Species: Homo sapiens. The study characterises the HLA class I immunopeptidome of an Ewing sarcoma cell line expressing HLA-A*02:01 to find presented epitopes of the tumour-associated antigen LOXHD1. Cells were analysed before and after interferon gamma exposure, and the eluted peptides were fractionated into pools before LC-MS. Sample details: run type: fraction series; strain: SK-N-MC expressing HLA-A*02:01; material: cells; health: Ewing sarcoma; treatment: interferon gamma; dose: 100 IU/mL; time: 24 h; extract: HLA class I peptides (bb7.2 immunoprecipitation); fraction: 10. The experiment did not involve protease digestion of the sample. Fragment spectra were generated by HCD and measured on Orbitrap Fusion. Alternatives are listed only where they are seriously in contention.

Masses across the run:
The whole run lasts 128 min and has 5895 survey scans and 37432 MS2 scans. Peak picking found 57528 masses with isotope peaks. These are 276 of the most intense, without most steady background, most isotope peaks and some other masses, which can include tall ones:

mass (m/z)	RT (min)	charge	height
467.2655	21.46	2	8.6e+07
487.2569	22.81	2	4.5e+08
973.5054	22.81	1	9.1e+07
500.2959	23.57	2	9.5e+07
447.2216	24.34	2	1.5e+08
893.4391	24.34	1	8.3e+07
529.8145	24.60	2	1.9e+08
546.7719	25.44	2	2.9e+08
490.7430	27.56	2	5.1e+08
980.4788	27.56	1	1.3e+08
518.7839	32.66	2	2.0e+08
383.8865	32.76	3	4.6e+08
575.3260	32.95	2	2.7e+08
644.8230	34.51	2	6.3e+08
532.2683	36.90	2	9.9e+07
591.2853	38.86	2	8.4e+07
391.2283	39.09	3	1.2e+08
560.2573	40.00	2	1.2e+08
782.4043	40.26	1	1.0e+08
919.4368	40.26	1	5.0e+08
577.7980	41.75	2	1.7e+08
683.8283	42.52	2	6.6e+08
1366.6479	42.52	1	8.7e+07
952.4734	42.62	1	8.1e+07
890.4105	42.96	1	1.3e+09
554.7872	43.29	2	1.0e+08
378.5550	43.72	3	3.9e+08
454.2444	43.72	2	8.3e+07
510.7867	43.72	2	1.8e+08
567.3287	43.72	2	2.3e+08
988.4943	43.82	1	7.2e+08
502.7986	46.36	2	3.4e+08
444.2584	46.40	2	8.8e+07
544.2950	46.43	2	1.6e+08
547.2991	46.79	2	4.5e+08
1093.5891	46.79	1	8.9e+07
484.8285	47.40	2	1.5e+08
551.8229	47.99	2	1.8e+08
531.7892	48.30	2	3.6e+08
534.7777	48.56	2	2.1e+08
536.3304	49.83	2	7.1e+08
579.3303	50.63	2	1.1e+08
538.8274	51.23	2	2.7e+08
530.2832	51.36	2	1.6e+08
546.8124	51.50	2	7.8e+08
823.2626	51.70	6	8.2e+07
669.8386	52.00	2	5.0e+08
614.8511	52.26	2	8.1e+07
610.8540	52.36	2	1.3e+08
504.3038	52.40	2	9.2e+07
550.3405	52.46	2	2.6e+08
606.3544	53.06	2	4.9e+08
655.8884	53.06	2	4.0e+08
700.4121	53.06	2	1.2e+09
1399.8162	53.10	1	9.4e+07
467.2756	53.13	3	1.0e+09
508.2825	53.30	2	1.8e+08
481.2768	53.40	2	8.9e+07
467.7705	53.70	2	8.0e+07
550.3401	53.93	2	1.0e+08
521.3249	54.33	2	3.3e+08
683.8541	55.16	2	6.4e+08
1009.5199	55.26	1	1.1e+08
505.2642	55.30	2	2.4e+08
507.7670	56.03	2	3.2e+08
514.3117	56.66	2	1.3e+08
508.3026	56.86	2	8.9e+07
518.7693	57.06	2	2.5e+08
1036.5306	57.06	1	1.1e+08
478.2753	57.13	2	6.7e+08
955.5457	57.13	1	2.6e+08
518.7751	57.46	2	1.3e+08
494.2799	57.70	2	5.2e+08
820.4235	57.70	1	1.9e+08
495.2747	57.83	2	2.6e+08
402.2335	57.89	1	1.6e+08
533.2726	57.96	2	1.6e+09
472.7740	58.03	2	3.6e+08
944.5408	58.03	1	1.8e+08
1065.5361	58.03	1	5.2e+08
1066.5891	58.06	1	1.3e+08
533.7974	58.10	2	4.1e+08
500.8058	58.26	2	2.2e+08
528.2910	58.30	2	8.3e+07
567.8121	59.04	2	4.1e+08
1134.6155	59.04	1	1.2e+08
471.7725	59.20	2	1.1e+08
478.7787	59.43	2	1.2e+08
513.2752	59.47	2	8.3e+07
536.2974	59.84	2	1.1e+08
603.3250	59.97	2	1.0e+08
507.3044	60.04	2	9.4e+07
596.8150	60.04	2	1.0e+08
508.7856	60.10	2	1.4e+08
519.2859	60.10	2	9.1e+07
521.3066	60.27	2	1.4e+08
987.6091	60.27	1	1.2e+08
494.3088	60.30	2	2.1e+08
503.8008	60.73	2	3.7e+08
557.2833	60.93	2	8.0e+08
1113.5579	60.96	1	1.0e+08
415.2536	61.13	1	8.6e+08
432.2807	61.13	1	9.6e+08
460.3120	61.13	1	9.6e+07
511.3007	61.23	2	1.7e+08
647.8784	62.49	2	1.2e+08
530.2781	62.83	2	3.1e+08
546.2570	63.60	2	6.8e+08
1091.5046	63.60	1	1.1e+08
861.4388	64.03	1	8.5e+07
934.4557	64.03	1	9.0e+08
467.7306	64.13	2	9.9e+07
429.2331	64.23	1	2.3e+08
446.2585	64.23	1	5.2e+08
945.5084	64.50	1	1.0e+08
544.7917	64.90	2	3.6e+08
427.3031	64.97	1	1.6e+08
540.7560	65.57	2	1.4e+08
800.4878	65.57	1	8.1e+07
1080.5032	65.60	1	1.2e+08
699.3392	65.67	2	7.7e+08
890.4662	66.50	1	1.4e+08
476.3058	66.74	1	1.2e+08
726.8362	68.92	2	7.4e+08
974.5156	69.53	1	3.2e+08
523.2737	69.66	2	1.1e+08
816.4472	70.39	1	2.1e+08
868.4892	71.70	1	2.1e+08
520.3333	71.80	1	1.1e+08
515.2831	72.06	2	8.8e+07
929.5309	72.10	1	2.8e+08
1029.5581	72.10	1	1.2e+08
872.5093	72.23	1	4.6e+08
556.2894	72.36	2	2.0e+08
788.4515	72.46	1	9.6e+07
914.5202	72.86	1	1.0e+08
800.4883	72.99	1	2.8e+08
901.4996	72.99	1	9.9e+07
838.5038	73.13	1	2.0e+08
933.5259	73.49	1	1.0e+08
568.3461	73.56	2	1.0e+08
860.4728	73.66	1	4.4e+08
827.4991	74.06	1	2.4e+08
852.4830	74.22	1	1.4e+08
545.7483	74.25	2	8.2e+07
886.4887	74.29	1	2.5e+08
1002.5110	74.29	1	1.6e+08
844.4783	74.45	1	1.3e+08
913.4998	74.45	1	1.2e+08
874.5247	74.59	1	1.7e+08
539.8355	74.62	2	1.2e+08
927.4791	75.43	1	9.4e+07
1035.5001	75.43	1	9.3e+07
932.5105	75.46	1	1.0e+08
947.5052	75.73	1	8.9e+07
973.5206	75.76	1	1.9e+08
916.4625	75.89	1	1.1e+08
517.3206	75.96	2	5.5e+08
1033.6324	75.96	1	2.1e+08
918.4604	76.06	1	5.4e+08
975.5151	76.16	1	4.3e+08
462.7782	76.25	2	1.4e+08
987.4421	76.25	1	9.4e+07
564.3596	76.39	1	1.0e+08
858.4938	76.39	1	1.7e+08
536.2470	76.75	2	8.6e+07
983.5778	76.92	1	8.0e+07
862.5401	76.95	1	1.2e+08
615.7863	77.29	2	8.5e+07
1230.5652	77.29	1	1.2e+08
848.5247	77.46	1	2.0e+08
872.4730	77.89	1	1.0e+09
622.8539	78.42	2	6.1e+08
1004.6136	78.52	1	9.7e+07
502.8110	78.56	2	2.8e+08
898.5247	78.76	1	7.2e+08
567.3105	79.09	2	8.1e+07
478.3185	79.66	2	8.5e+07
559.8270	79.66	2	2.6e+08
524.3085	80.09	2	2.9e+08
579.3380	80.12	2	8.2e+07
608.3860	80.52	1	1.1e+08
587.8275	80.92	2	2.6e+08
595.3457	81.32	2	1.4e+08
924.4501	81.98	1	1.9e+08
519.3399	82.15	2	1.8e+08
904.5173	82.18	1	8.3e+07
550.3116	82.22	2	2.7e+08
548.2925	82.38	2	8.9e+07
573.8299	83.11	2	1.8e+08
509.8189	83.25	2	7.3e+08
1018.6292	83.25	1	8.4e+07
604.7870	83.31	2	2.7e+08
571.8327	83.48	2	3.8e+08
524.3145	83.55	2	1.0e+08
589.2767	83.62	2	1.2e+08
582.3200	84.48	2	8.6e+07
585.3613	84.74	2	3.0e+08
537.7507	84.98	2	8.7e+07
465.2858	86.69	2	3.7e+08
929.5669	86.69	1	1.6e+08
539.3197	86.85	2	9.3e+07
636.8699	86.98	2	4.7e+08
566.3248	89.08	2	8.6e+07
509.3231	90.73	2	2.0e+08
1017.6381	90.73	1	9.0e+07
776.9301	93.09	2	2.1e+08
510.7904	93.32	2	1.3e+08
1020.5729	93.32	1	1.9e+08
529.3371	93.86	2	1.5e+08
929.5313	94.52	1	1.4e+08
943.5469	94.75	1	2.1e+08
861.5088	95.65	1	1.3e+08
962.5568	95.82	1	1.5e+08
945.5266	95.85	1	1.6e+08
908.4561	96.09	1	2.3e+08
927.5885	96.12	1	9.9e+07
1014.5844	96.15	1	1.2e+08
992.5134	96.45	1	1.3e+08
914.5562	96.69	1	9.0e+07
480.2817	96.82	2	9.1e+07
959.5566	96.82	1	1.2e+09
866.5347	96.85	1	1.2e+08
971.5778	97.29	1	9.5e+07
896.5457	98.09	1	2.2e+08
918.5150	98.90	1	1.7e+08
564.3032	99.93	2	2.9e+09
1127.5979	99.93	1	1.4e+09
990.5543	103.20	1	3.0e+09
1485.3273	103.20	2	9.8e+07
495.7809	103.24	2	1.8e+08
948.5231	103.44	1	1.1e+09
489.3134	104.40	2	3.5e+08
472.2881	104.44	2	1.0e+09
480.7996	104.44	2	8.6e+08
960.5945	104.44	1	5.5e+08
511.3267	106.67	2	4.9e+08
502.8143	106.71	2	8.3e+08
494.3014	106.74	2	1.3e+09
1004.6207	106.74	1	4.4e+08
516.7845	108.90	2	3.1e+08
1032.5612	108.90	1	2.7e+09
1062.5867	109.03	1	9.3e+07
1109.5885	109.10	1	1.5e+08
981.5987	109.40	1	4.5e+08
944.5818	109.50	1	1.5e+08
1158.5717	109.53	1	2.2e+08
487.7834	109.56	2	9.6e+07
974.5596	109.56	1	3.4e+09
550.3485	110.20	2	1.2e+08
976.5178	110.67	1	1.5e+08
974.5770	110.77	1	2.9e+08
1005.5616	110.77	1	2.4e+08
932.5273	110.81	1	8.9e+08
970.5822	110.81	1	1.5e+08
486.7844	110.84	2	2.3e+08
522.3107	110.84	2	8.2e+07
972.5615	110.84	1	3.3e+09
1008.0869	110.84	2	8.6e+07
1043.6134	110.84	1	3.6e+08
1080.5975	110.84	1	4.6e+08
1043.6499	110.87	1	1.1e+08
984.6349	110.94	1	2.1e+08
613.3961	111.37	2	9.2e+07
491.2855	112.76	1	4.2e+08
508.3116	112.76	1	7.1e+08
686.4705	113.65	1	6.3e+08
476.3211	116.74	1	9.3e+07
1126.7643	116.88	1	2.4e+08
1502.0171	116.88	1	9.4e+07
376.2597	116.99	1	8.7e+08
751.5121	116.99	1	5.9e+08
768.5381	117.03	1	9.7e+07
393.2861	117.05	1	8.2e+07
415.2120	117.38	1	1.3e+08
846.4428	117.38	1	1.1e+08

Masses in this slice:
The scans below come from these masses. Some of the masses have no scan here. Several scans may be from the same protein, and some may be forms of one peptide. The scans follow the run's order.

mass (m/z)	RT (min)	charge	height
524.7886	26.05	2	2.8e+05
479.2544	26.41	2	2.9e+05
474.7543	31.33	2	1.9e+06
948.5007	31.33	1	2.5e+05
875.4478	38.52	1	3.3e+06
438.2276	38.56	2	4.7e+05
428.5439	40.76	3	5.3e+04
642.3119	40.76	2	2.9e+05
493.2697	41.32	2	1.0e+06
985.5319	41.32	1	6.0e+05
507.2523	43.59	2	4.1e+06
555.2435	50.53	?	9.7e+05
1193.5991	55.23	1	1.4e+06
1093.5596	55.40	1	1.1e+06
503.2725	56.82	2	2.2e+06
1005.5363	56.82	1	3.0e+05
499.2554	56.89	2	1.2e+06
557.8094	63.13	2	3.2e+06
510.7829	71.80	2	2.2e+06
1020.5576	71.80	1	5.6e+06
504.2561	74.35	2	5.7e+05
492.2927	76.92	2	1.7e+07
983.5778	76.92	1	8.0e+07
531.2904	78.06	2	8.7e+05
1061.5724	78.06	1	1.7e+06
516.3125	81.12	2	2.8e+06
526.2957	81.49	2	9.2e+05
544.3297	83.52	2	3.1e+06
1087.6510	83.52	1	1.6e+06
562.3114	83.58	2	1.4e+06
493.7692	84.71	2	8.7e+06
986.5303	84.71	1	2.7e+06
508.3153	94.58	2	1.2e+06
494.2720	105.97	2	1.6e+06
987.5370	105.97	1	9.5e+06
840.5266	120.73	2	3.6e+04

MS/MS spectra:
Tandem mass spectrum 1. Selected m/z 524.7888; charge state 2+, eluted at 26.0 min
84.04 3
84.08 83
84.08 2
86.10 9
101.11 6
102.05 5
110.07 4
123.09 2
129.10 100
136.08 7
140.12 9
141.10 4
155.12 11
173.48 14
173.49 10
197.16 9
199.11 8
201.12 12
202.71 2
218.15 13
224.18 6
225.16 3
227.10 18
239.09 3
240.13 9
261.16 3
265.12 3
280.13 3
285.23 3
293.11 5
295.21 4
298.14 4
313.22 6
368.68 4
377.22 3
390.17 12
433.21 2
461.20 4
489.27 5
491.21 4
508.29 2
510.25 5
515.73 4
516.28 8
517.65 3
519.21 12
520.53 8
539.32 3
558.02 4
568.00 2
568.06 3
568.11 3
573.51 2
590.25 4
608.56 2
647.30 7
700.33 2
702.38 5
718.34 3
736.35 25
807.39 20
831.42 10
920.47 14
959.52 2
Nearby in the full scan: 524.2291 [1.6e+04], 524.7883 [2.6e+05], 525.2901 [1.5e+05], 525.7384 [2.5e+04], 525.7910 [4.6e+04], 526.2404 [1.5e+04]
Assigned peaks:
84.04  imm E-H2O
84.08  imm K-NH3
86.10  imm L/I
101.11  a1
102.05  imm E
136.08  imm Y
201.12  y2-NH3
218.15  y2
224.18  b2-H2O
225.16  b2-NH3
261.16  b5-H2O²⁺
280.13  int(APE-H2O)
285.23  a3
295.21  b3-H2O
298.14  int(APE)
313.22  b3
368.68  y6²⁺
390.17  int(PEY)
461.20  int(APEY)
510.25  y4
516.28  p-NH3²⁺
519.21  int(PEYE)
539.32  b5
647.30  int(PEYEK)
702.38  b6
718.34  y6-H2O
736.35  y6
807.39  y7
831.42  b7
920.47  y8
959.52  b8
Call: KLAPEYEKA (very high, 99%)
From: Protein disulfide-isomerase A4 (PDIA4, P13667)

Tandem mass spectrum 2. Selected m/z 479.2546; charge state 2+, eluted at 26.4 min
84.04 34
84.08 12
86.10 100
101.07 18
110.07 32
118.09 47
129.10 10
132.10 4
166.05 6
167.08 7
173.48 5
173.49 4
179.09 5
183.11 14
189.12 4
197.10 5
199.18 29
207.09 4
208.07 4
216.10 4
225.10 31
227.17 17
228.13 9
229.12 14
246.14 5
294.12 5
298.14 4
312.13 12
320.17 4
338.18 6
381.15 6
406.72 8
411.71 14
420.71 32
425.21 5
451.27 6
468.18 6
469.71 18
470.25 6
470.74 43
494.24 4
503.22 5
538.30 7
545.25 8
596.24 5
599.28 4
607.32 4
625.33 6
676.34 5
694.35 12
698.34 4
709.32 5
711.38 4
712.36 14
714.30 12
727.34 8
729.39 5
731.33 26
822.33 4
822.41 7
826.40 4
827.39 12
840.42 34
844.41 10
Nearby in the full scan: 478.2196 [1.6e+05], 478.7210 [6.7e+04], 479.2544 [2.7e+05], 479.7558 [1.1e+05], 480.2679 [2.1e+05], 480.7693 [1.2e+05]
Assigned peaks:
84.04  imm Q-NH3
86.10  imm L/I
101.07  imm Q
110.07  imm H
118.09  y1
197.10  int(SH-CO)
199.18  a2
207.09  int(SH-H2O)
216.10  int(SQ)
225.10  int(SH)
227.17  b2
228.13  y2-H2O
229.12  y2-NH3
246.14  y2
294.12  int(SHS-H2O)
312.13  int(SHS)
320.17  int(LSH-H2O)
338.18  int(LSH)
411.71  b8-H2O²⁺
420.71  b8²⁺
425.21  int(LSHS)
451.27  b4
470.25  p-H2O²⁺
470.74  p-NH3²⁺
538.30  b5
607.32  b6-H2O
625.33  b6
694.35  b7-H2O
712.36  b7
714.30  y7-NH3
731.33  y7
822.41  b8-H2O
826.40  y8-H2O
827.39  y8-NH3
840.42  b8
844.41  y8
Call: ILSHSSSQV (very high, 99%)
From: Huntingtin (HTT, P42858)

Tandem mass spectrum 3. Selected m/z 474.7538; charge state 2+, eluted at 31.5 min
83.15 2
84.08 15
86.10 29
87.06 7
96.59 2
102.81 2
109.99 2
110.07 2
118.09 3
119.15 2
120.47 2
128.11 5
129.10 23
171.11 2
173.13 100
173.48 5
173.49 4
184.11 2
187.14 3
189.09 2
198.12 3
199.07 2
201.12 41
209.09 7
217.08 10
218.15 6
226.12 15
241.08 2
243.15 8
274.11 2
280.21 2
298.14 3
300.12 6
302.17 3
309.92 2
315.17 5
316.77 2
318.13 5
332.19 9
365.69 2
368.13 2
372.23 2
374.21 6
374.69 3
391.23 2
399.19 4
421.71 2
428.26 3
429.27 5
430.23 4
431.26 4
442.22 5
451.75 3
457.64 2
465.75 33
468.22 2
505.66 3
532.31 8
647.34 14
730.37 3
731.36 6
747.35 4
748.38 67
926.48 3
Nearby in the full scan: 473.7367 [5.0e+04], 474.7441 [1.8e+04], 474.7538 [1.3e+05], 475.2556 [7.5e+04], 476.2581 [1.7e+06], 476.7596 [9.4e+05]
Assigned peaks:
84.08  imm K-NH3
86.10  imm L/I
87.06  imm N
173.13  a2
189.09  int(TD-CO)
199.07  int(TD-H2O)
201.12  b2
217.08  int(TD)
218.15  y2
243.15  int(NK)
300.12  int(TDT-H2O)
302.17  b3
315.17  y3-NH3
318.13  int(TDT)
332.19  y3
365.69  y7-H2O²⁺
374.69  y7²⁺
399.19  b4-H2O
421.71  b8-NH3²⁺
430.23  b8²⁺
431.26  y4
465.75  p-H2O²⁺
532.31  y5
647.34  y6
730.37  y7-H2O
731.36  b7
748.38  y7
Call: SLTDTVNKA (very high, 99%)
From: Protein TASOR (TASOR, Q9UK61)

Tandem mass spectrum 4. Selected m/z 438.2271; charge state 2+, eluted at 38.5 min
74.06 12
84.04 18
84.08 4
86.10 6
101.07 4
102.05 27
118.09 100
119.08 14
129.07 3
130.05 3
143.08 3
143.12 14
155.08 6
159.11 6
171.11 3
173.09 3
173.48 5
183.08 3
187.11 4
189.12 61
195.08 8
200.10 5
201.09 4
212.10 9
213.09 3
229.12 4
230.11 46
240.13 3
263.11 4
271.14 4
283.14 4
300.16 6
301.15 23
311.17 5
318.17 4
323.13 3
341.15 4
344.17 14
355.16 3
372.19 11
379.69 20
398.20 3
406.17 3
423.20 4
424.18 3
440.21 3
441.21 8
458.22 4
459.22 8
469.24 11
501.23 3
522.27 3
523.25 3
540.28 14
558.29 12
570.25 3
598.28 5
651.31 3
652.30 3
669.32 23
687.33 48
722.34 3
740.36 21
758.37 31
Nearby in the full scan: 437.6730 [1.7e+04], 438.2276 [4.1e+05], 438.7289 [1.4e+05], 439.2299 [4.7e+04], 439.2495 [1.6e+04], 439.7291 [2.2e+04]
Assigned peaks:
74.06  a1
84.04  imm E-H2O
101.07  imm Q
102.05  imm E
118.09  y1
143.08  int(AA)
159.11  int(SV-CO)
171.11  y2-H2O
173.09  int(EA-CO)
183.08  int(EA-H2O)
187.11  int(SV)
189.12  y2
200.10  int(QA)
201.09  int(EA)
212.10  b2-H2O
213.09  b2-NH3
229.12  int(VE)
230.11  b2
271.14  int(QAA)
283.14  b3-H2O
300.16  y3-H2O
301.15  b3
318.17  y3
355.16  b4-NH3
372.19  b4
441.21  b5-H2O
459.22  b5
540.28  b6-H2O
558.29  b6
669.32  b7-H2O
687.33  b7
740.36  b8-H2O
758.37  b8
Call: TQAASVEAV (very high, 99%)
From: DNA polymerase delta subunit 2 (POLD2, P49005)

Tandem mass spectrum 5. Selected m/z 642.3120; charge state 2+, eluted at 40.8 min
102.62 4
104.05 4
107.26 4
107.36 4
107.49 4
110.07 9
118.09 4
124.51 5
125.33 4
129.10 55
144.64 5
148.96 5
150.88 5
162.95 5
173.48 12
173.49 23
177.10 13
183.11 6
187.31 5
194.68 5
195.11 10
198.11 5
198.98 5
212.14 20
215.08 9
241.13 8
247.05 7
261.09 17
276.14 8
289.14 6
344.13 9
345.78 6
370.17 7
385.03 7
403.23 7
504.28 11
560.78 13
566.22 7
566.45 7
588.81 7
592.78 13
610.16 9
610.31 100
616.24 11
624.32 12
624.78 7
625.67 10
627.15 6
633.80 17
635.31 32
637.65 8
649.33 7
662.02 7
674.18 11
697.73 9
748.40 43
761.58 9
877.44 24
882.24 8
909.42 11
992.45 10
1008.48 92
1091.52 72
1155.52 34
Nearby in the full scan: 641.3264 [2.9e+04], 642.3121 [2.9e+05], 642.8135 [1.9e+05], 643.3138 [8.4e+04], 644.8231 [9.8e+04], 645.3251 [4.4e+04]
Assigned peaks:
104.05  imm M
118.09  y1
212.14  b2-CH4SO
276.14  b2
403.23  y3
504.28  y4
610.31  p-CH4SO²⁺
633.80  p-NH3²⁺
635.31  y5
748.40  y6
877.44  y7
1008.48  y8
1091.52  y9-CH4SO
1155.52  y9
Call: KM(ox)MEIMTREV (very high, 99%)
From: Small ribosomal subunit protein eS1 (RPS3A, P61247)

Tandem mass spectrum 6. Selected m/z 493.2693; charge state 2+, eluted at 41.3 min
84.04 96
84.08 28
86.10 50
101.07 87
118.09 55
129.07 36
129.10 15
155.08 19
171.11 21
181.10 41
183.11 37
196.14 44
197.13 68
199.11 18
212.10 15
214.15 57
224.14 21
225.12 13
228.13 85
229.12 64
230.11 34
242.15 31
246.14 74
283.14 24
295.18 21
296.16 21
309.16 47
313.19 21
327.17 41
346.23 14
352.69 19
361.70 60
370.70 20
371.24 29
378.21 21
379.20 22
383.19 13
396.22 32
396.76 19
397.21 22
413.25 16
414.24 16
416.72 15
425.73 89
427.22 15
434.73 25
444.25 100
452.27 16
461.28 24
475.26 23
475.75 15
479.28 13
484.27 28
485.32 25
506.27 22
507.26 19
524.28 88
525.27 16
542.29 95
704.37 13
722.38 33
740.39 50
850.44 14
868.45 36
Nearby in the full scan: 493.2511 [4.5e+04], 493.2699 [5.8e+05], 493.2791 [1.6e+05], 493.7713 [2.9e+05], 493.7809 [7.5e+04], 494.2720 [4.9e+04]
Assigned peaks:
84.04  imm Q-NH3
86.10  imm L/I
101.07  a1
118.09  y1
171.11  int(PT-CO)
181.10  int(PT-H2O)
199.11  int(PT)
212.10  int(TQ-H2O)
214.15  a2
224.14  b2-H2O
225.12  b2-NH3
228.13  y2-H2O
229.12  y2-NH3
230.11  int(TQ)
242.15  b2
246.14  y2
295.18  b3-H2O
296.16  b3-NH3
309.16  int(TQP-H2O)
313.19  b3
327.17  int(TQP)
396.22  b4-H2O
397.21  b4-NH3
414.24  b4
427.22  y4-NH3
444.25  y4
484.27  p-H2O²⁺
524.28  b5-H2O
542.29  b5
722.38  b7-H2O
740.39  b7
850.44  b8-H2O
868.45  b8
Call: QIATQPTQV (very high, 99%)
From: Serine/threonine-protein kinase OSR1 (OXSR1, O95747)

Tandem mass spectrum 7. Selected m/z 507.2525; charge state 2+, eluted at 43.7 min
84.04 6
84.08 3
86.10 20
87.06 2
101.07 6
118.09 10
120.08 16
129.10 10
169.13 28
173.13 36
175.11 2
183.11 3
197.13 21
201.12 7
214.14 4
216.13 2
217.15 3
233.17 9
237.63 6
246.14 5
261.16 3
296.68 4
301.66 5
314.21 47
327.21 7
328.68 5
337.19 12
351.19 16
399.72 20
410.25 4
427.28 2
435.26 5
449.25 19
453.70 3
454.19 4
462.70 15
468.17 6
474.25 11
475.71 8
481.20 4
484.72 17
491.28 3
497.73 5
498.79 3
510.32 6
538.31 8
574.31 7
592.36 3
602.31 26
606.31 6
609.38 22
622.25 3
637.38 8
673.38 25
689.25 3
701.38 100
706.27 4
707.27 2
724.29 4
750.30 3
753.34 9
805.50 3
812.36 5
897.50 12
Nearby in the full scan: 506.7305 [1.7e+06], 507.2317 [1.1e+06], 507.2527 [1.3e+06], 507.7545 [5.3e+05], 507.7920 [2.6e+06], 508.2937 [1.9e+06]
Assigned peaks:
84.08  imm K-NH3
86.10  imm L/I
120.08  imm F
233.17  a2
261.16  b2
606.31  y6
753.34  y7
Call: FLM(ox)GSSKDL (high, 90%)
From: Diacylglycerol kinase zeta (DGKZ, Q13574)

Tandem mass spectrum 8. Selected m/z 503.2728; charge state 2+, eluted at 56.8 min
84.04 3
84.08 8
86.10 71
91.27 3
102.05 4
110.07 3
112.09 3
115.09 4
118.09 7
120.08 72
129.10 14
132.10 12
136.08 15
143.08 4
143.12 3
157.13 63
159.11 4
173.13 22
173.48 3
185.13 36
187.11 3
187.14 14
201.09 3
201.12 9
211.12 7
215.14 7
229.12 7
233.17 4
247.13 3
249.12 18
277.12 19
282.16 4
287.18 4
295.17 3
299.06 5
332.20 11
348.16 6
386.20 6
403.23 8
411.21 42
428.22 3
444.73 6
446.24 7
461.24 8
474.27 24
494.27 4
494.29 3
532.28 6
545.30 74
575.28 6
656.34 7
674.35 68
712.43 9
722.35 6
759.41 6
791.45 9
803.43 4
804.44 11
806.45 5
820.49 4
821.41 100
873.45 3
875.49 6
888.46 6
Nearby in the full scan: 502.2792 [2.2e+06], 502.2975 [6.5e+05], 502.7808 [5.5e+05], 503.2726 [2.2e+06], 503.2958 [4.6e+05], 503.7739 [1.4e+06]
Assigned peaks:
84.04  imm E-H2O
86.10  imm L/I
102.05  imm E
112.09  imm R-NH3
115.09  int(AA-CO)
118.09  y1
120.08  imm F
143.08  int(AA)
157.13  a2
185.13  b2
201.09  int(EA)
229.12  y2-H2O
247.13  y2
249.12  int(FE-CO)
277.12  int(FE)
332.20  b3
348.16  int(FEA)
386.20  y3-NH3
403.23  y3
411.21  y7²⁺
428.22  int(EAAR)
444.73  b8²⁺
461.24  b4
474.27  y4
494.27  p-H2O²⁺
532.28  b5
545.30  y5
656.34  y6-H2O
674.35  y6
759.41  b7
821.41  y7
888.46  b8
Call: ALFEAAREV (very high, 99%)
From: Huntingtin (HTT, P42858)

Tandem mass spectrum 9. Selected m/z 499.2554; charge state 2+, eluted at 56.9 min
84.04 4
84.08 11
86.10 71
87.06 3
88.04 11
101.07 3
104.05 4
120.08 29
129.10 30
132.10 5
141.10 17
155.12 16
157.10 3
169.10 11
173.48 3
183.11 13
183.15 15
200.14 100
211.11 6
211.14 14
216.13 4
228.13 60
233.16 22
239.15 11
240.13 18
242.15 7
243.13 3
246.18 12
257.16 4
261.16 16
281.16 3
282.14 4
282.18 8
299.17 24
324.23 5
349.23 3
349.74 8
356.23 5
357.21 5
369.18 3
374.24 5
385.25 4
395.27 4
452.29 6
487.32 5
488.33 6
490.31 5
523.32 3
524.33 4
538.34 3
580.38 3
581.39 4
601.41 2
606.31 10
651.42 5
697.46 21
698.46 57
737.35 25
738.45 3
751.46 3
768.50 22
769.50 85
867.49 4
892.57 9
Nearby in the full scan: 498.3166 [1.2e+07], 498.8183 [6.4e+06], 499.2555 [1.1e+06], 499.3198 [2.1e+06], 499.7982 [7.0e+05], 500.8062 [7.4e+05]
Against scan 7, the neutral mass is about 15.99 Da lighter. The peaks in common include scan 7's b2 and y6. Shifted by that mass: that scan's y7 to 737.35.
Assigned peaks:
84.08  imm K-NH3
86.10  imm L/I
88.04  imm D
104.05  imm M
120.08  imm F
132.10  y1
233.16  a2
261.16  b2
357.21  y3-H2O
369.18  y7²⁺
606.31  y6
737.35  y7
Call: FLMGSSKDL (high, 90%)
From: Diacylglycerol kinase zeta (DGKZ, Q13574)
Likely also present: NIAPIIQKV, 2+, precursor 498.32. Ions: b2 228.13, y2 246.18, b3 299.17, y3 374.24, y4 487.32, y6 697.46, y7 768.50

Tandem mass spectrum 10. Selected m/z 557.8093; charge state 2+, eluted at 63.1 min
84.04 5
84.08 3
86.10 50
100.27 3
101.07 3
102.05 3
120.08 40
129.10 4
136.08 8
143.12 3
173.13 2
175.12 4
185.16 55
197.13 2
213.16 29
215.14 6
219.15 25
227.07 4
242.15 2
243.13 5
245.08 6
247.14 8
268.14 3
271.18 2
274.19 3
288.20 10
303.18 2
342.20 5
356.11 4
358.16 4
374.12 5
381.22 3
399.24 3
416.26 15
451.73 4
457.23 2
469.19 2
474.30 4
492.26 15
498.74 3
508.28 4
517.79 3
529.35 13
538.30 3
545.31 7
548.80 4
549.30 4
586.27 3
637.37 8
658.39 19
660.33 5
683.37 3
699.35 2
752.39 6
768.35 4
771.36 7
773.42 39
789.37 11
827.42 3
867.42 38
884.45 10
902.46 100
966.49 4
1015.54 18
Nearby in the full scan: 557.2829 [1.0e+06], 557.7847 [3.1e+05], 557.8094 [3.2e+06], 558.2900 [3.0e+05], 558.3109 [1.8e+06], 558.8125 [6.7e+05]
Assigned peaks:
84.04  imm E-H2O
86.10  imm L/I
101.07  imm Q
102.05  imm E
185.16  a2
213.16  b2
215.14  int(LE-CO)
227.07  int(ED-H2O)
242.15  int(LQ)
243.13  int(LE)
245.08  int(ED)
271.18  y2-NH3
288.20  y2
342.20  b3
356.11  int(EDE-H2O)
358.16  int(LED)
374.12  int(EDE)
399.24  y3-NH3
416.26  y3
451.73  y7²⁺
457.23  b4
492.26  b8²⁺
508.28  y8²⁺
529.35  y4
548.80  p-H2O²⁺
549.30  p-NH3²⁺
586.27  b5
658.39  y5
699.35  b6
773.42  y6
827.42  b7
884.45  y7-H2O
902.46  y7
966.49  b8-NH3
1015.54  y8
Call: VLEDELQRI (very high, 99%)
From: DNA polymerase delta subunit 2 (POLD2, P49005)
Likely also present: FVDDYTVRV, 2+, precursor 557.28. Ions: b2 247.14, y2 274.19, y4 474.30, y5 637.37, y6 752.39, y7 867.42

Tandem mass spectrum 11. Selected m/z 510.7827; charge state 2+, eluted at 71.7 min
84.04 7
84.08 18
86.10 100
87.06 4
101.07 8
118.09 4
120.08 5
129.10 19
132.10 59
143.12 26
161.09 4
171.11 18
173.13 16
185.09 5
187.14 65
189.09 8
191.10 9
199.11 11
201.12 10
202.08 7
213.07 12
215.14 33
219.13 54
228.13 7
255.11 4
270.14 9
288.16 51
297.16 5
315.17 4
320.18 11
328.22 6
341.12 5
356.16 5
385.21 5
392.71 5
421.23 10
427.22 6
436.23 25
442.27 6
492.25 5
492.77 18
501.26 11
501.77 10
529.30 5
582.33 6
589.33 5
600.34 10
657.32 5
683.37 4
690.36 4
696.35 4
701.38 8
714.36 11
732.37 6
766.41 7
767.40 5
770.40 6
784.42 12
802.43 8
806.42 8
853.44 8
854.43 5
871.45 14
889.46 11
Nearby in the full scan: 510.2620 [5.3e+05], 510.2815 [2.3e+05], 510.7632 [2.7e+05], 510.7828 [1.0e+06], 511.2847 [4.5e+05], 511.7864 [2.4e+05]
Assigned peaks:
86.10  imm L/I
87.06  imm N
132.10  y1
161.09  int(TS-CO)
187.14  a2
189.09  int(TS)
201.12  y2-H2O
202.08  int(NS)
215.14  b2
219.13  y2
228.13  int(LN)
297.16  int(LNS-H2O)
315.17  int(LNS)
320.18  y3
328.22  b3
421.23  y4
442.27  b4
501.77  p-H2O²⁺
529.30  b5
582.33  b6-H2O
600.34  b6
683.37  b7-H2O
701.38  b7
784.42  b8-H2O
802.43  b8
806.42  y8
871.45  b9-H2O
889.46  b9
Call: TLLNSATTSL (very high, 99%)
From: T-complex protein 1 subunit delta (CCT4, P50991)

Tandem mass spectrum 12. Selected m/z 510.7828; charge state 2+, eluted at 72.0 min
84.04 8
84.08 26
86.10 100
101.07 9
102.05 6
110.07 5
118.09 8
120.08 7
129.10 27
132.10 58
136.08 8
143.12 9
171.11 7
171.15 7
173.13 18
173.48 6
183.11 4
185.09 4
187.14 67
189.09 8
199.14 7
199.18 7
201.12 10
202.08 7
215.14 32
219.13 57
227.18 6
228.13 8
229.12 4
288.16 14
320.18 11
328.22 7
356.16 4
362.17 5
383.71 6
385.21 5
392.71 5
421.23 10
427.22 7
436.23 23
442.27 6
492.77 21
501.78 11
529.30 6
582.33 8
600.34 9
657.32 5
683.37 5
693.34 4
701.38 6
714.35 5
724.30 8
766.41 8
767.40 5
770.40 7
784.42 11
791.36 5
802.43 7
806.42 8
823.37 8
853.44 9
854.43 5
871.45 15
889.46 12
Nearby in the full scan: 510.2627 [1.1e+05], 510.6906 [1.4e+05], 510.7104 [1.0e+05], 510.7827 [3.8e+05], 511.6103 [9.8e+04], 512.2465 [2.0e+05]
The same precursor as scan 11 and at about the same time. Shared peaks include scan 11's b7, b8, b9, y1, y2, y3, y4 and y8.
Assigned peaks:
86.10  imm L/I
132.10  y1
187.14  a2
189.09  int(TS)
199.18  int(LL-CO)
201.12  y2-H2O
202.08  int(NS)
215.14  b2
219.13  y2
227.18  int(LL)
228.13  int(LN)
320.18  y3
328.22  b3
421.23  y4
442.27  b4
501.78  p-H2O²⁺
529.30  b5
582.33  b6-H2O
600.34  b6
683.37  b7-H2O
693.34  y7
701.38  b7
784.42  b8-H2O
802.43  b8
806.42  y8
871.45  b9-H2O
889.46  b9
Call: TLLNSATTSL (very high, 99%)
From: T-complex protein 1 subunit delta (CCT4, P50991)

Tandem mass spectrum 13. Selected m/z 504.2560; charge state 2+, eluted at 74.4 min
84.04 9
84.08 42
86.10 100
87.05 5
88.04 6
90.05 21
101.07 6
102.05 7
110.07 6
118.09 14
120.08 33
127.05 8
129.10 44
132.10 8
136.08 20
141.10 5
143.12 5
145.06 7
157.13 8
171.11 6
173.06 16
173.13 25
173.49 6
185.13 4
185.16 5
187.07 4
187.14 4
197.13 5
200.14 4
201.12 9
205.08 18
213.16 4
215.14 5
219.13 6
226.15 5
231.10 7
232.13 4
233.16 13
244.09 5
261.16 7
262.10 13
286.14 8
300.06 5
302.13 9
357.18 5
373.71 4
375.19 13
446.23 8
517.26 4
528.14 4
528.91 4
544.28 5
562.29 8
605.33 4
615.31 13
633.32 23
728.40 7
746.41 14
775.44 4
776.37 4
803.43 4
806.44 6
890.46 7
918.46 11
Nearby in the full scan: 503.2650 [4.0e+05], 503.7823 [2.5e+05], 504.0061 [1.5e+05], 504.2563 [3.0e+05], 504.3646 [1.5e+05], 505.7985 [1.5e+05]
Assigned peaks:
84.04  imm E-H2O
86.10  imm L/I
88.04  imm D
90.05  y1
102.05  imm E
120.08  imm F
143.12  int(LG-CO)
145.06  int(GD-CO)
157.13  int(AL-CO)
171.11  int(LG)
173.06  int(GD)
185.13  int(AL)
187.07  y2-H2O
187.14  int(LT-CO)
197.13  int(LT-H2O)
205.08  y2
215.14  int(LT)
231.10  int(TE)
233.16  a2
244.09  y3-H2O
261.16  b2
262.10  y3
286.14  int(LGD)
302.13  int(TEA)
357.18  y4-H2O
375.19  y4
446.23  y5
517.26  y6
544.28  b5-H2O
562.29  b5
605.33  a6
615.31  b6-H2O
633.32  b6
728.40  b7-H2O
746.41  b7
775.44  a8
803.43  b8
890.46  a9
918.46  b9
Call: FLTEAALGDA (very high, 99%)
From: Tissue factor pathway inhibitor 2 (TFPI2, P48307)

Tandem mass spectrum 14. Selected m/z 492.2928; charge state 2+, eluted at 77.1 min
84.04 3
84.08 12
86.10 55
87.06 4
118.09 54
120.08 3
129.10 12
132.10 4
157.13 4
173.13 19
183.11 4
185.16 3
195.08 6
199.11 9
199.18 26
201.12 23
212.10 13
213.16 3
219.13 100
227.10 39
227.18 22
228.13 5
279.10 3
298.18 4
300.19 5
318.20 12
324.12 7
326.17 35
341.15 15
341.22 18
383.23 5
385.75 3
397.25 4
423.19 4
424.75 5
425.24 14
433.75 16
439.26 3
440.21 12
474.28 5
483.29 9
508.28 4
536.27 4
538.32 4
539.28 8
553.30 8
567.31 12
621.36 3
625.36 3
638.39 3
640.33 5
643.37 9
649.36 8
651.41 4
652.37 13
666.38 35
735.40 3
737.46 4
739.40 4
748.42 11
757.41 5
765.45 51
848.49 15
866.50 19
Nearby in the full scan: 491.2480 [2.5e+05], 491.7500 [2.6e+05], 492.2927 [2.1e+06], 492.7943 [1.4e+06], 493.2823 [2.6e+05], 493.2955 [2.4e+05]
Assigned peaks:
84.04  imm E-H2O
86.10  imm L/I
87.06  imm N
118.09  y1
199.11  int(PE-CO)
199.18  a2
201.12  y2-H2O
212.10  int(NP)
219.13  y2
227.10  int(PE)
227.18  b2
228.13  int(LN)
300.19  y3-H2O
318.20  y3
326.17  int(PEV)
341.15  int(NPE)
341.22  b3
425.24  int(PEVV)
440.21  int(NPEV)
483.29  p-H2O²⁺
567.31  b5
625.36  y6-H2O
638.39  a6
643.37  y6
649.36  b6-NH3
666.38  b6
737.46  a7
739.40  y7-H2O
748.42  b7-NH3
757.41  y7
765.45  b7
848.49  b8-H2O
866.50  b8
Call: ILNPEVVTV (very high, 99%)
From: Protein TASOR (TASOR, Q9UK61)

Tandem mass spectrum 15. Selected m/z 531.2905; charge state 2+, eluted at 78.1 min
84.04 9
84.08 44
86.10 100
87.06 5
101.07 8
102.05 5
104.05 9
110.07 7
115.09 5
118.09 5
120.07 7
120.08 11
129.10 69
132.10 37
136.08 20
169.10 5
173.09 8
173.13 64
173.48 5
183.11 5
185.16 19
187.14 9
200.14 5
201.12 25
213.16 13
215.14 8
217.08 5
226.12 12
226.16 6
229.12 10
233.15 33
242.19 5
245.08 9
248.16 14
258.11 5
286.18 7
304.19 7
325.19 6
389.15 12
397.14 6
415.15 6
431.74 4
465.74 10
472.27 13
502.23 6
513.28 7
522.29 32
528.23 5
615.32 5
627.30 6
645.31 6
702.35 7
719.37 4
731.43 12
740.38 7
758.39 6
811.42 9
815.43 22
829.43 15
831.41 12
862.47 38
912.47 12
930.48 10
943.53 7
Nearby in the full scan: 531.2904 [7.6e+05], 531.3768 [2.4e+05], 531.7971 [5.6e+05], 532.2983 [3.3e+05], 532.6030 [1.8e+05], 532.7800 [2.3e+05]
Assigned peaks:
84.04  imm E-H2O
86.10  imm L/I
102.05  imm E
132.10  y1
185.16  a2
213.16  b2
215.14  y2-H2O
233.15  y2
286.18  y3-H2O
304.19  y3
522.29  p-H2O²⁺
627.30  b6-H2O
645.31  b6
740.38  b7-H2O
758.39  b7
811.42  b8-H2O
829.43  b8
831.41  y8-H2O
912.47  b9-H2O
930.48  b9
Call: VLDESTIATI (very high, 99%)
From: Serine/threonine-protein kinase OSR1 (OXSR1, O95747)

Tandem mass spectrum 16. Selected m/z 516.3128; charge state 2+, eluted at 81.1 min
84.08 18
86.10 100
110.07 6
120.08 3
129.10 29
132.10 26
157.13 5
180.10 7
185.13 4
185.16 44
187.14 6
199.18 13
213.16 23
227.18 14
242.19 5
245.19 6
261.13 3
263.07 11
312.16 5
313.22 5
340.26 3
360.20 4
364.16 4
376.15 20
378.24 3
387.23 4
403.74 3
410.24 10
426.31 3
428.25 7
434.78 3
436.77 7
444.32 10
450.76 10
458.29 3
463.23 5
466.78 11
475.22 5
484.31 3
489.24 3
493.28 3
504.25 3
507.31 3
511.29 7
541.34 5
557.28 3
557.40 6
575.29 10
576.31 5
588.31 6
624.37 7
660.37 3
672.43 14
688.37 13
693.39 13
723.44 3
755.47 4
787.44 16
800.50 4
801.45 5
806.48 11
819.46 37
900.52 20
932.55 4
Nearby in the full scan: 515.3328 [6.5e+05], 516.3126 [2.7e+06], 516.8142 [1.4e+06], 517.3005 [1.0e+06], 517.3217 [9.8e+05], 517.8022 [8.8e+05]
Assigned peaks:
84.08  imm K-NH3
86.10  imm L/I
132.10  y1
157.13  int(AL-CO)
185.13  int(AL)
185.16  a2
213.16  b2
227.18  y2-H2O
242.19  int(LK)
245.19  y2
261.13  int(LM(ox))
263.07  int(M(ox)D)
313.22  int(LKA)
360.20  b3
376.15  int(LM(ox)D)
378.24  y7-CH4SO²⁺
410.24  y7²⁺
426.31  y4-H2O
428.25  int(DLKA)
434.78  y8-CH4SO²⁺
444.32  y4
450.76  b8²⁺
466.78  y8²⁺
475.22  b4
484.31  p-CH4SO²⁺
489.24  int(LM(ox)DL)
504.25  int(M(ox)DLK)
507.31  p-H2O²⁺
557.40  y5
588.31  b5
672.43  y6
723.44  b7-CH4SO
755.47  y7-CH4SO
787.44  b7
801.45  y7-H2O
819.46  y7
900.52  b8
932.55  y8
Call: VLM(ox)DLKALL (very high, 99%)
From: Probable ATP-dependent RNA helicase DDX41 (DDX41, Q9UJV9)

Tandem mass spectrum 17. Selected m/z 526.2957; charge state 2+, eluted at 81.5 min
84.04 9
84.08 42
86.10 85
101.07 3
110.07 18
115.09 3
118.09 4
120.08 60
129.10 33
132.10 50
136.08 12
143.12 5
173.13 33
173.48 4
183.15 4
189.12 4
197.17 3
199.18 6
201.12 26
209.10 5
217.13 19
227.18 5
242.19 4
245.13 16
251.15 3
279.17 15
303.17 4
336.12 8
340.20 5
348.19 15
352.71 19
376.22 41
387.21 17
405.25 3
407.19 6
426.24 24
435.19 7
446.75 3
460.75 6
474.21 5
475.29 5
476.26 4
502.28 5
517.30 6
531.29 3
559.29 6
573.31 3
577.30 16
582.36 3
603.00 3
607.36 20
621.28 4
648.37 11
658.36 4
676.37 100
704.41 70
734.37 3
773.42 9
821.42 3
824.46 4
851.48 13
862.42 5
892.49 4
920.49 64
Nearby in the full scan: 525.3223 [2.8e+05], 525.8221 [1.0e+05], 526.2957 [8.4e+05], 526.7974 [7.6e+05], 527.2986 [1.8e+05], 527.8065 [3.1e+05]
Assigned peaks:
84.08  imm K-NH3
86.10  imm L/I
120.08  imm F
132.10  y1
136.08  imm Y
217.13  int(PF-CO)
242.19  b2
245.13  int(PF)
279.17  y2
336.12  int(YGD)
376.22  y3
387.21  b7²⁺
405.25  b3
435.19  int(YGDV)
460.75  b8²⁺
475.29  y4
559.29  b5-H2O
577.30  b5
648.37  a6
658.36  b6-H2O
676.37  b6
773.42  b7
892.49  a8
920.49  b8
Call: KLYGDVPFI (very high, 99%)
From: CTP synthase 2 (CTPS2, Q9NRF8)

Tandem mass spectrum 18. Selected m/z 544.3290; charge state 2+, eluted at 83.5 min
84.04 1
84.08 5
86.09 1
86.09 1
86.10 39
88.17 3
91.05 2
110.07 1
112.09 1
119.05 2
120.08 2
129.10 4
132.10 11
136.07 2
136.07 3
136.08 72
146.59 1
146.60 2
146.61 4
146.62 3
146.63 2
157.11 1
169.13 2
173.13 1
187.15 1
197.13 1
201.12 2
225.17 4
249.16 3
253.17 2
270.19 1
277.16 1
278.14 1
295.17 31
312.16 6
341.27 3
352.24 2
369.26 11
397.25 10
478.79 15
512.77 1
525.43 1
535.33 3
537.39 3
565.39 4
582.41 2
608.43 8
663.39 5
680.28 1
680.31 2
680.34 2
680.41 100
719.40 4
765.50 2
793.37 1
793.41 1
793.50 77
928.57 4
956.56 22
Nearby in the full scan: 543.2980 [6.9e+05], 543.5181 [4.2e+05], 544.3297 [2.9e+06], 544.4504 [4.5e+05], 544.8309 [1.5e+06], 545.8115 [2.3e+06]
Assigned peaks:
86.10  imm L/I
112.09  imm R-NH3
132.10  y1
136.08  imm Y
169.13  int(VP-CO)
197.13  int(VP)
253.17  b2-NH3
270.19  b2
277.16  y2-H2O
295.17  y2
312.16  int(PVD)
341.27  a3
352.24  b3-NH3
369.26  b3
397.25  b7²⁺
478.79  b8²⁺
535.33  p-H2O²⁺
537.39  a5
565.39  b5
663.39  b6-NH3
680.41  b6
719.40  y6
765.50  a7
793.50  b7
928.57  a8
956.56  b8
Call: RIVPVDIYI (very high, 99%)
From: NADH dehydrogenase [ubiquinone] iron-sulfur protein 7, mitochondrial (NDUFS7, O75251)

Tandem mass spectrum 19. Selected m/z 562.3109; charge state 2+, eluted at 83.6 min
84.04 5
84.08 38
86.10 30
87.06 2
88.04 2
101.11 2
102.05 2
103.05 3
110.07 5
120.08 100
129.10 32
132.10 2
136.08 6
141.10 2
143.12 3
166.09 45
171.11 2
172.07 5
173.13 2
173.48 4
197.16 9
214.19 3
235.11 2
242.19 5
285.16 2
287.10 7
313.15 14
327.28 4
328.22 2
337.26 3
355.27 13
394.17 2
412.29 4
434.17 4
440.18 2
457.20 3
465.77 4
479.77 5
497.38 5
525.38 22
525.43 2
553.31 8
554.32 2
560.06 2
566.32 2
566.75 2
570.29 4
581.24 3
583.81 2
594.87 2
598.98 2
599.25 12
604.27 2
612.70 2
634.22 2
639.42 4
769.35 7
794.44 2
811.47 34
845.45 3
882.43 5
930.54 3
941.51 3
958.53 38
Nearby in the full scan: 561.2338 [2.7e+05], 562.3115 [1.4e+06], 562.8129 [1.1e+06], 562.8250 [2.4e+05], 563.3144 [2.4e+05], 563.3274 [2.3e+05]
Assigned peaks:
84.08  imm K-NH3
86.10  imm L/I
87.06  imm N
88.04  imm D
101.11  a1
120.08  imm F
143.12  int(IG-CO)
166.09  y1
171.11  int(IG)
172.07  int(NG)
214.19  a2
242.19  b2
285.16  int(GIN)
287.10  int(NGD)
313.15  y2
327.28  a3
337.26  b3-H2O
355.27  b3
412.29  b4
434.17  int(NGDF)
479.77  b9²⁺
497.38  a5
525.38  b5
553.31  p-H2O²⁺
581.24  y5-H2O
599.25  y5
639.42  b6
769.35  y7
794.44  b8-NH3
811.47  b8
882.43  y8
930.54  a9
941.51  b9-NH3
958.53  b9
Call: KIIGINGDFF (very high, 99%)
From: T-complex protein 1 subunit alpha (TCP1, P17987)

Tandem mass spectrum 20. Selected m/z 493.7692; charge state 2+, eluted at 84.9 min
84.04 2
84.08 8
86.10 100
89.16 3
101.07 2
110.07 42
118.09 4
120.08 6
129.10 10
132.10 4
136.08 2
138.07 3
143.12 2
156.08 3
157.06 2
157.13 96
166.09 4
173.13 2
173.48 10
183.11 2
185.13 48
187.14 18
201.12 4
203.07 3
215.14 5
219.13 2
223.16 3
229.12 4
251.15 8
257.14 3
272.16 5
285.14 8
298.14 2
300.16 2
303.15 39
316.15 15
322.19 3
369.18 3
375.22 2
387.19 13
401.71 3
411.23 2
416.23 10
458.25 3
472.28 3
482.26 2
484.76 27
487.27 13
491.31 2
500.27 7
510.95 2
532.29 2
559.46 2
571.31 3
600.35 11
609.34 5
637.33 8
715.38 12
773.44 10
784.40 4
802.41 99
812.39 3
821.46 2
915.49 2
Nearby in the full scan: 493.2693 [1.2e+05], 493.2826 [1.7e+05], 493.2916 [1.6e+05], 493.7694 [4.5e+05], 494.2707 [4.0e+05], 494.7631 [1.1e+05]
Assigned peaks:
86.10  imm L/I
110.07  imm H
120.08  imm F
157.13  a2
166.09  y1
173.13  int(LS-CO)
183.11  int(LS-H2O)
185.13  b2
201.12  int(LS)
203.07  int(SD)
223.16  int(LH-CO)
229.12  int(DL)
251.15  int(LH)
272.16  b3
285.14  y2-H2O
298.14  int(LSD-H2O)
300.16  int(DLA)
303.15  y2
316.15  int(LSD)
322.19  int(ALH)
369.18  b4-H2O
387.19  b4
401.71  y7²⁺
411.23  b8²⁺
416.23  y3
458.25  y8²⁺
472.28  a5
482.26  b5-H2O
484.76  p-H2O²⁺
487.27  y4
500.27  b5
571.31  b6
600.35  y5
715.38  y6
784.40  y7-H2O
802.41  y7
821.46  b8
915.49  y8
Call: ALSDLALHF (very high, 99%)
From: T-complex protein 1 subunit delta (CCT4, P50991)

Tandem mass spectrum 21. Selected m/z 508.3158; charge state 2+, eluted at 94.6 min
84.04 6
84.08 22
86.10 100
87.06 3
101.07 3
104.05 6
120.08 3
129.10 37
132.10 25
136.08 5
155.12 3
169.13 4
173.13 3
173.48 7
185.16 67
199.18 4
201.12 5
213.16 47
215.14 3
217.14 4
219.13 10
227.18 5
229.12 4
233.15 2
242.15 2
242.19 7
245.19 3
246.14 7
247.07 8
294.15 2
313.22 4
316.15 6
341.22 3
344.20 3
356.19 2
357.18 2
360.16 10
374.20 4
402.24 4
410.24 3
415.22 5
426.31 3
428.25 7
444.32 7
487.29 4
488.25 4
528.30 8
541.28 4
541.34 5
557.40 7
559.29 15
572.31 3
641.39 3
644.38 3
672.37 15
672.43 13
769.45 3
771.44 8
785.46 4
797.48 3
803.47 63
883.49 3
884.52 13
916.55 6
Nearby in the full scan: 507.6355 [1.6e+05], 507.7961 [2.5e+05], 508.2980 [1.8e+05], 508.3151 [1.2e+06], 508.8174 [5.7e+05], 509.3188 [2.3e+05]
Against scan 16, the neutral mass is about 15.99 Da lighter. The peaks in common include scan 16's b2, y1, y2, y4, y5 and y6. Shifted by that mass: that scan's b3 to 344.20, b5 to 572.31, b7 to 771.44, b8 to 884.52, y7 to 803.47.
Assigned peaks:
84.08  imm K-NH3
86.10  imm L/I
104.05  imm M
132.10  y1
185.16  a2
201.12  int(DL-CO)
213.16  b2
227.18  y2-H2O
229.12  int(DL)
242.19  int(LK)
245.19  y2
247.07  int(MD)
313.22  int(LKA)
344.20  b3
360.16  int(LMD)
402.24  y7²⁺
426.31  y4-H2O
428.25  int(DLKA)
444.32  y4
488.25  int(MDLK)
557.40  y5
572.31  b5
672.43  y6
771.44  b7
785.46  y7-H2O
803.47  y7
884.52  b8
916.55  y8
Call: VLMDLKALL (very high, 99%)
From: Probable ATP-dependent RNA helicase DDX41 (DDX41, Q9UJV9)

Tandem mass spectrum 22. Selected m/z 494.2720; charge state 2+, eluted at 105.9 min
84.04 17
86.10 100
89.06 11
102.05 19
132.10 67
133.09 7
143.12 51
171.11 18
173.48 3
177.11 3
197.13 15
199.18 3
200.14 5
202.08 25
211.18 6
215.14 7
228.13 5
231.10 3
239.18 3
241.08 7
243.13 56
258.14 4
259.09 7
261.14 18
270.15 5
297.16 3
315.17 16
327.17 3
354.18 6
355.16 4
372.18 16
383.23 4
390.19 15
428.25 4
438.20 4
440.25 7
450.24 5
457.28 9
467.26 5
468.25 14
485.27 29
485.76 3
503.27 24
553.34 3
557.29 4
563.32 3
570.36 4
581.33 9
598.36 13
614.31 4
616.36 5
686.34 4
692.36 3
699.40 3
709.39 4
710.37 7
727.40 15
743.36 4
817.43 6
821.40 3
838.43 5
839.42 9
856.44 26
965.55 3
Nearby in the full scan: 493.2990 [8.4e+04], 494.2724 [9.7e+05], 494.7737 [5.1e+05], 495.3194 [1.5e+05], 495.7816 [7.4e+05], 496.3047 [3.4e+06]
Assigned peaks:
84.04  imm E-H2O
86.10  imm L/I
102.05  imm E
132.10  y1
143.12  a2
171.11  b2
200.14  int(NI-CO)
202.08  int(SN)
228.13  int(NI)
231.10  int(EE-CO)
241.08  int(EE-H2O)
243.13  y2-H2O
258.14  b3
259.09  int(EE)
261.14  y2
297.16  int(ISN-H2O)
315.17  int(ISN)
354.18  b4-H2O
355.16  b4-NH3
372.18  y3-H2O
390.19  y3
428.25  int(ISNI)
457.28  a5
467.26  b5-H2O
468.25  b5-NH3
485.27  b5
485.76  p-NH3²⁺
503.27  y4
570.36  a6
581.33  b6-NH3
598.36  b6
616.36  y5
699.40  a7
709.39  b7-H2O
710.37  b7-NH3
727.40  b7
817.43  y7
838.43  b8-H2O
839.42  b8-NH3
856.44  b8
Call: GISNILEEL (very high, 99%)
From: T-complex protein 1 subunit delta (CCT4, P50991)

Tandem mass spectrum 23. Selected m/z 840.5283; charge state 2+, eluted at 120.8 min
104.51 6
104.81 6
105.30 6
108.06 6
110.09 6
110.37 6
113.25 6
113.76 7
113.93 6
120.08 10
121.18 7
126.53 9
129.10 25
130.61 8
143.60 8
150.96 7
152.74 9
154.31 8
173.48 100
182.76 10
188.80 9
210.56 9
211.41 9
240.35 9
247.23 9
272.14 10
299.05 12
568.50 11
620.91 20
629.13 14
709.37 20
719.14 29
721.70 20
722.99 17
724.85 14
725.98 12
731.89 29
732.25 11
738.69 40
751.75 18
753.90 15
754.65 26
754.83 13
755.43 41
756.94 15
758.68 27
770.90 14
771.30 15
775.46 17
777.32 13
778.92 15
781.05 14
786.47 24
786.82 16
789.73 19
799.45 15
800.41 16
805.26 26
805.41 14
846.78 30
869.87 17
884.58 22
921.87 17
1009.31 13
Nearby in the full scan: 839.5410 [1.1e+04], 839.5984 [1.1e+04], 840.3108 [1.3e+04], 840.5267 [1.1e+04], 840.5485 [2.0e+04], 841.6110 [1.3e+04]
Assigned peaks: no ion series assigned
Call: no confident match

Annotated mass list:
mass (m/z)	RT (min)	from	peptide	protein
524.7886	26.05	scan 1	KLAPEYEKA	PDIA4
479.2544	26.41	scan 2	ILSHSSSQV	HTT
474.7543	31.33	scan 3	SLTDTVNKA	TASOR
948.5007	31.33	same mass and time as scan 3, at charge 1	SLTDTVNKA	TASOR
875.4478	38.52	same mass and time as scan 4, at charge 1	TQAASVEAV	POLD2
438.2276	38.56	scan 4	TQAASVEAV	POLD2
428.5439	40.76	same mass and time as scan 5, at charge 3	KM(ox)MEIMTREV	RPS3A
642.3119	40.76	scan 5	KM(ox)MEIMTREV	RPS3A
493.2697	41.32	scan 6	QIATQPTQV	OXSR1
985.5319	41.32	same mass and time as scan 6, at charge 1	QIATQPTQV	OXSR1
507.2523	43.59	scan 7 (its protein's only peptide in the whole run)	FLM(ox)GSSKDL	DGKZ (rests on one peptide)
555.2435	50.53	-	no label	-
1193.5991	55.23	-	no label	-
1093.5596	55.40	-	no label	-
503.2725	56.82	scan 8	ALFEAAREV	HTT
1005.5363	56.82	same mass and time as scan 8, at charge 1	ALFEAAREV	HTT
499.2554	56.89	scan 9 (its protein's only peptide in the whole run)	FLMGSSKDL	DGKZ (rests on one peptide)
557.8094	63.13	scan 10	VLEDELQRI	POLD2
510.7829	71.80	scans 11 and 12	TLLNSATTSL	CCT4
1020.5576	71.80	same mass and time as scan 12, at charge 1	TLLNSATTSL	CCT4
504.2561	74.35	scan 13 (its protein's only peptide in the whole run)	FLTEAALGDA	TFPI2 (rests on one peptide)
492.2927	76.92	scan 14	ILNPEVVTV	TASOR
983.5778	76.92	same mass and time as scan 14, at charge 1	ILNPEVVTV	TASOR
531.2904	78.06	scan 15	VLDESTIATI	OXSR1
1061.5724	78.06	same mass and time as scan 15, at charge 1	VLDESTIATI	OXSR1
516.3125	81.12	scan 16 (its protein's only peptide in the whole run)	VLM(ox)DLKALL	DDX41 (rests on one peptide)
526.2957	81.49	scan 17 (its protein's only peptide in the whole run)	KLYGDVPFI	CTPS2 (rests on one peptide)
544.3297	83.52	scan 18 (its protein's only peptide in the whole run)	RIVPVDIYI	NDUFS7 (rests on one peptide)
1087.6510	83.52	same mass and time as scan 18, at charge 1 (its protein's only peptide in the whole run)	RIVPVDIYI	NDUFS7 (rests on one peptide)
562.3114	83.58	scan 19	KIIGINGDFF	TCP1
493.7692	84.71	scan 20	ALSDLALHF	CCT4
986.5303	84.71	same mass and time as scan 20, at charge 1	ALSDLALHF	CCT4
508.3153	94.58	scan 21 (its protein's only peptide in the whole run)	VLMDLKALL	DDX41 (rests on one peptide)
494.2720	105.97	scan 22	GISNILEEL	CCT4
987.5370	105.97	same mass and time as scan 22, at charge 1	GISNILEEL	CCT4
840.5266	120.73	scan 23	no label	-

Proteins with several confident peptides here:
- Scans 2 and 8: 2 peptides of Huntingtin (HTT, P42858). These scans cover residues 529-537 and 2163-2171 of its 3142 residues.
- Scans 3 and 14: 2 peptides of Protein TASOR (TASOR, Q9UK61). These scans cover residues 788-796 and 1335-1343 of its 1670 residues.
- Scans 4 and 10: 2 peptides of DNA polymerase delta subunit 2 (POLD2, P49005). These scans cover residues 134-142 and 268-276 of its 469 residues.
- Scans 6 and 15: 2 peptides of Serine/threonine-protein kinase OSR1 (OXSR1, O95747). These scans cover residues 117-126 and 398-406 of its 527 residues.
- Scans 11, 12, 20 and 22: 3 peptides of T-complex protein 1 subunit delta (CCT4, P50991). These scans cover residues 162-171, 308-316 and 499-507 of its 539 residues.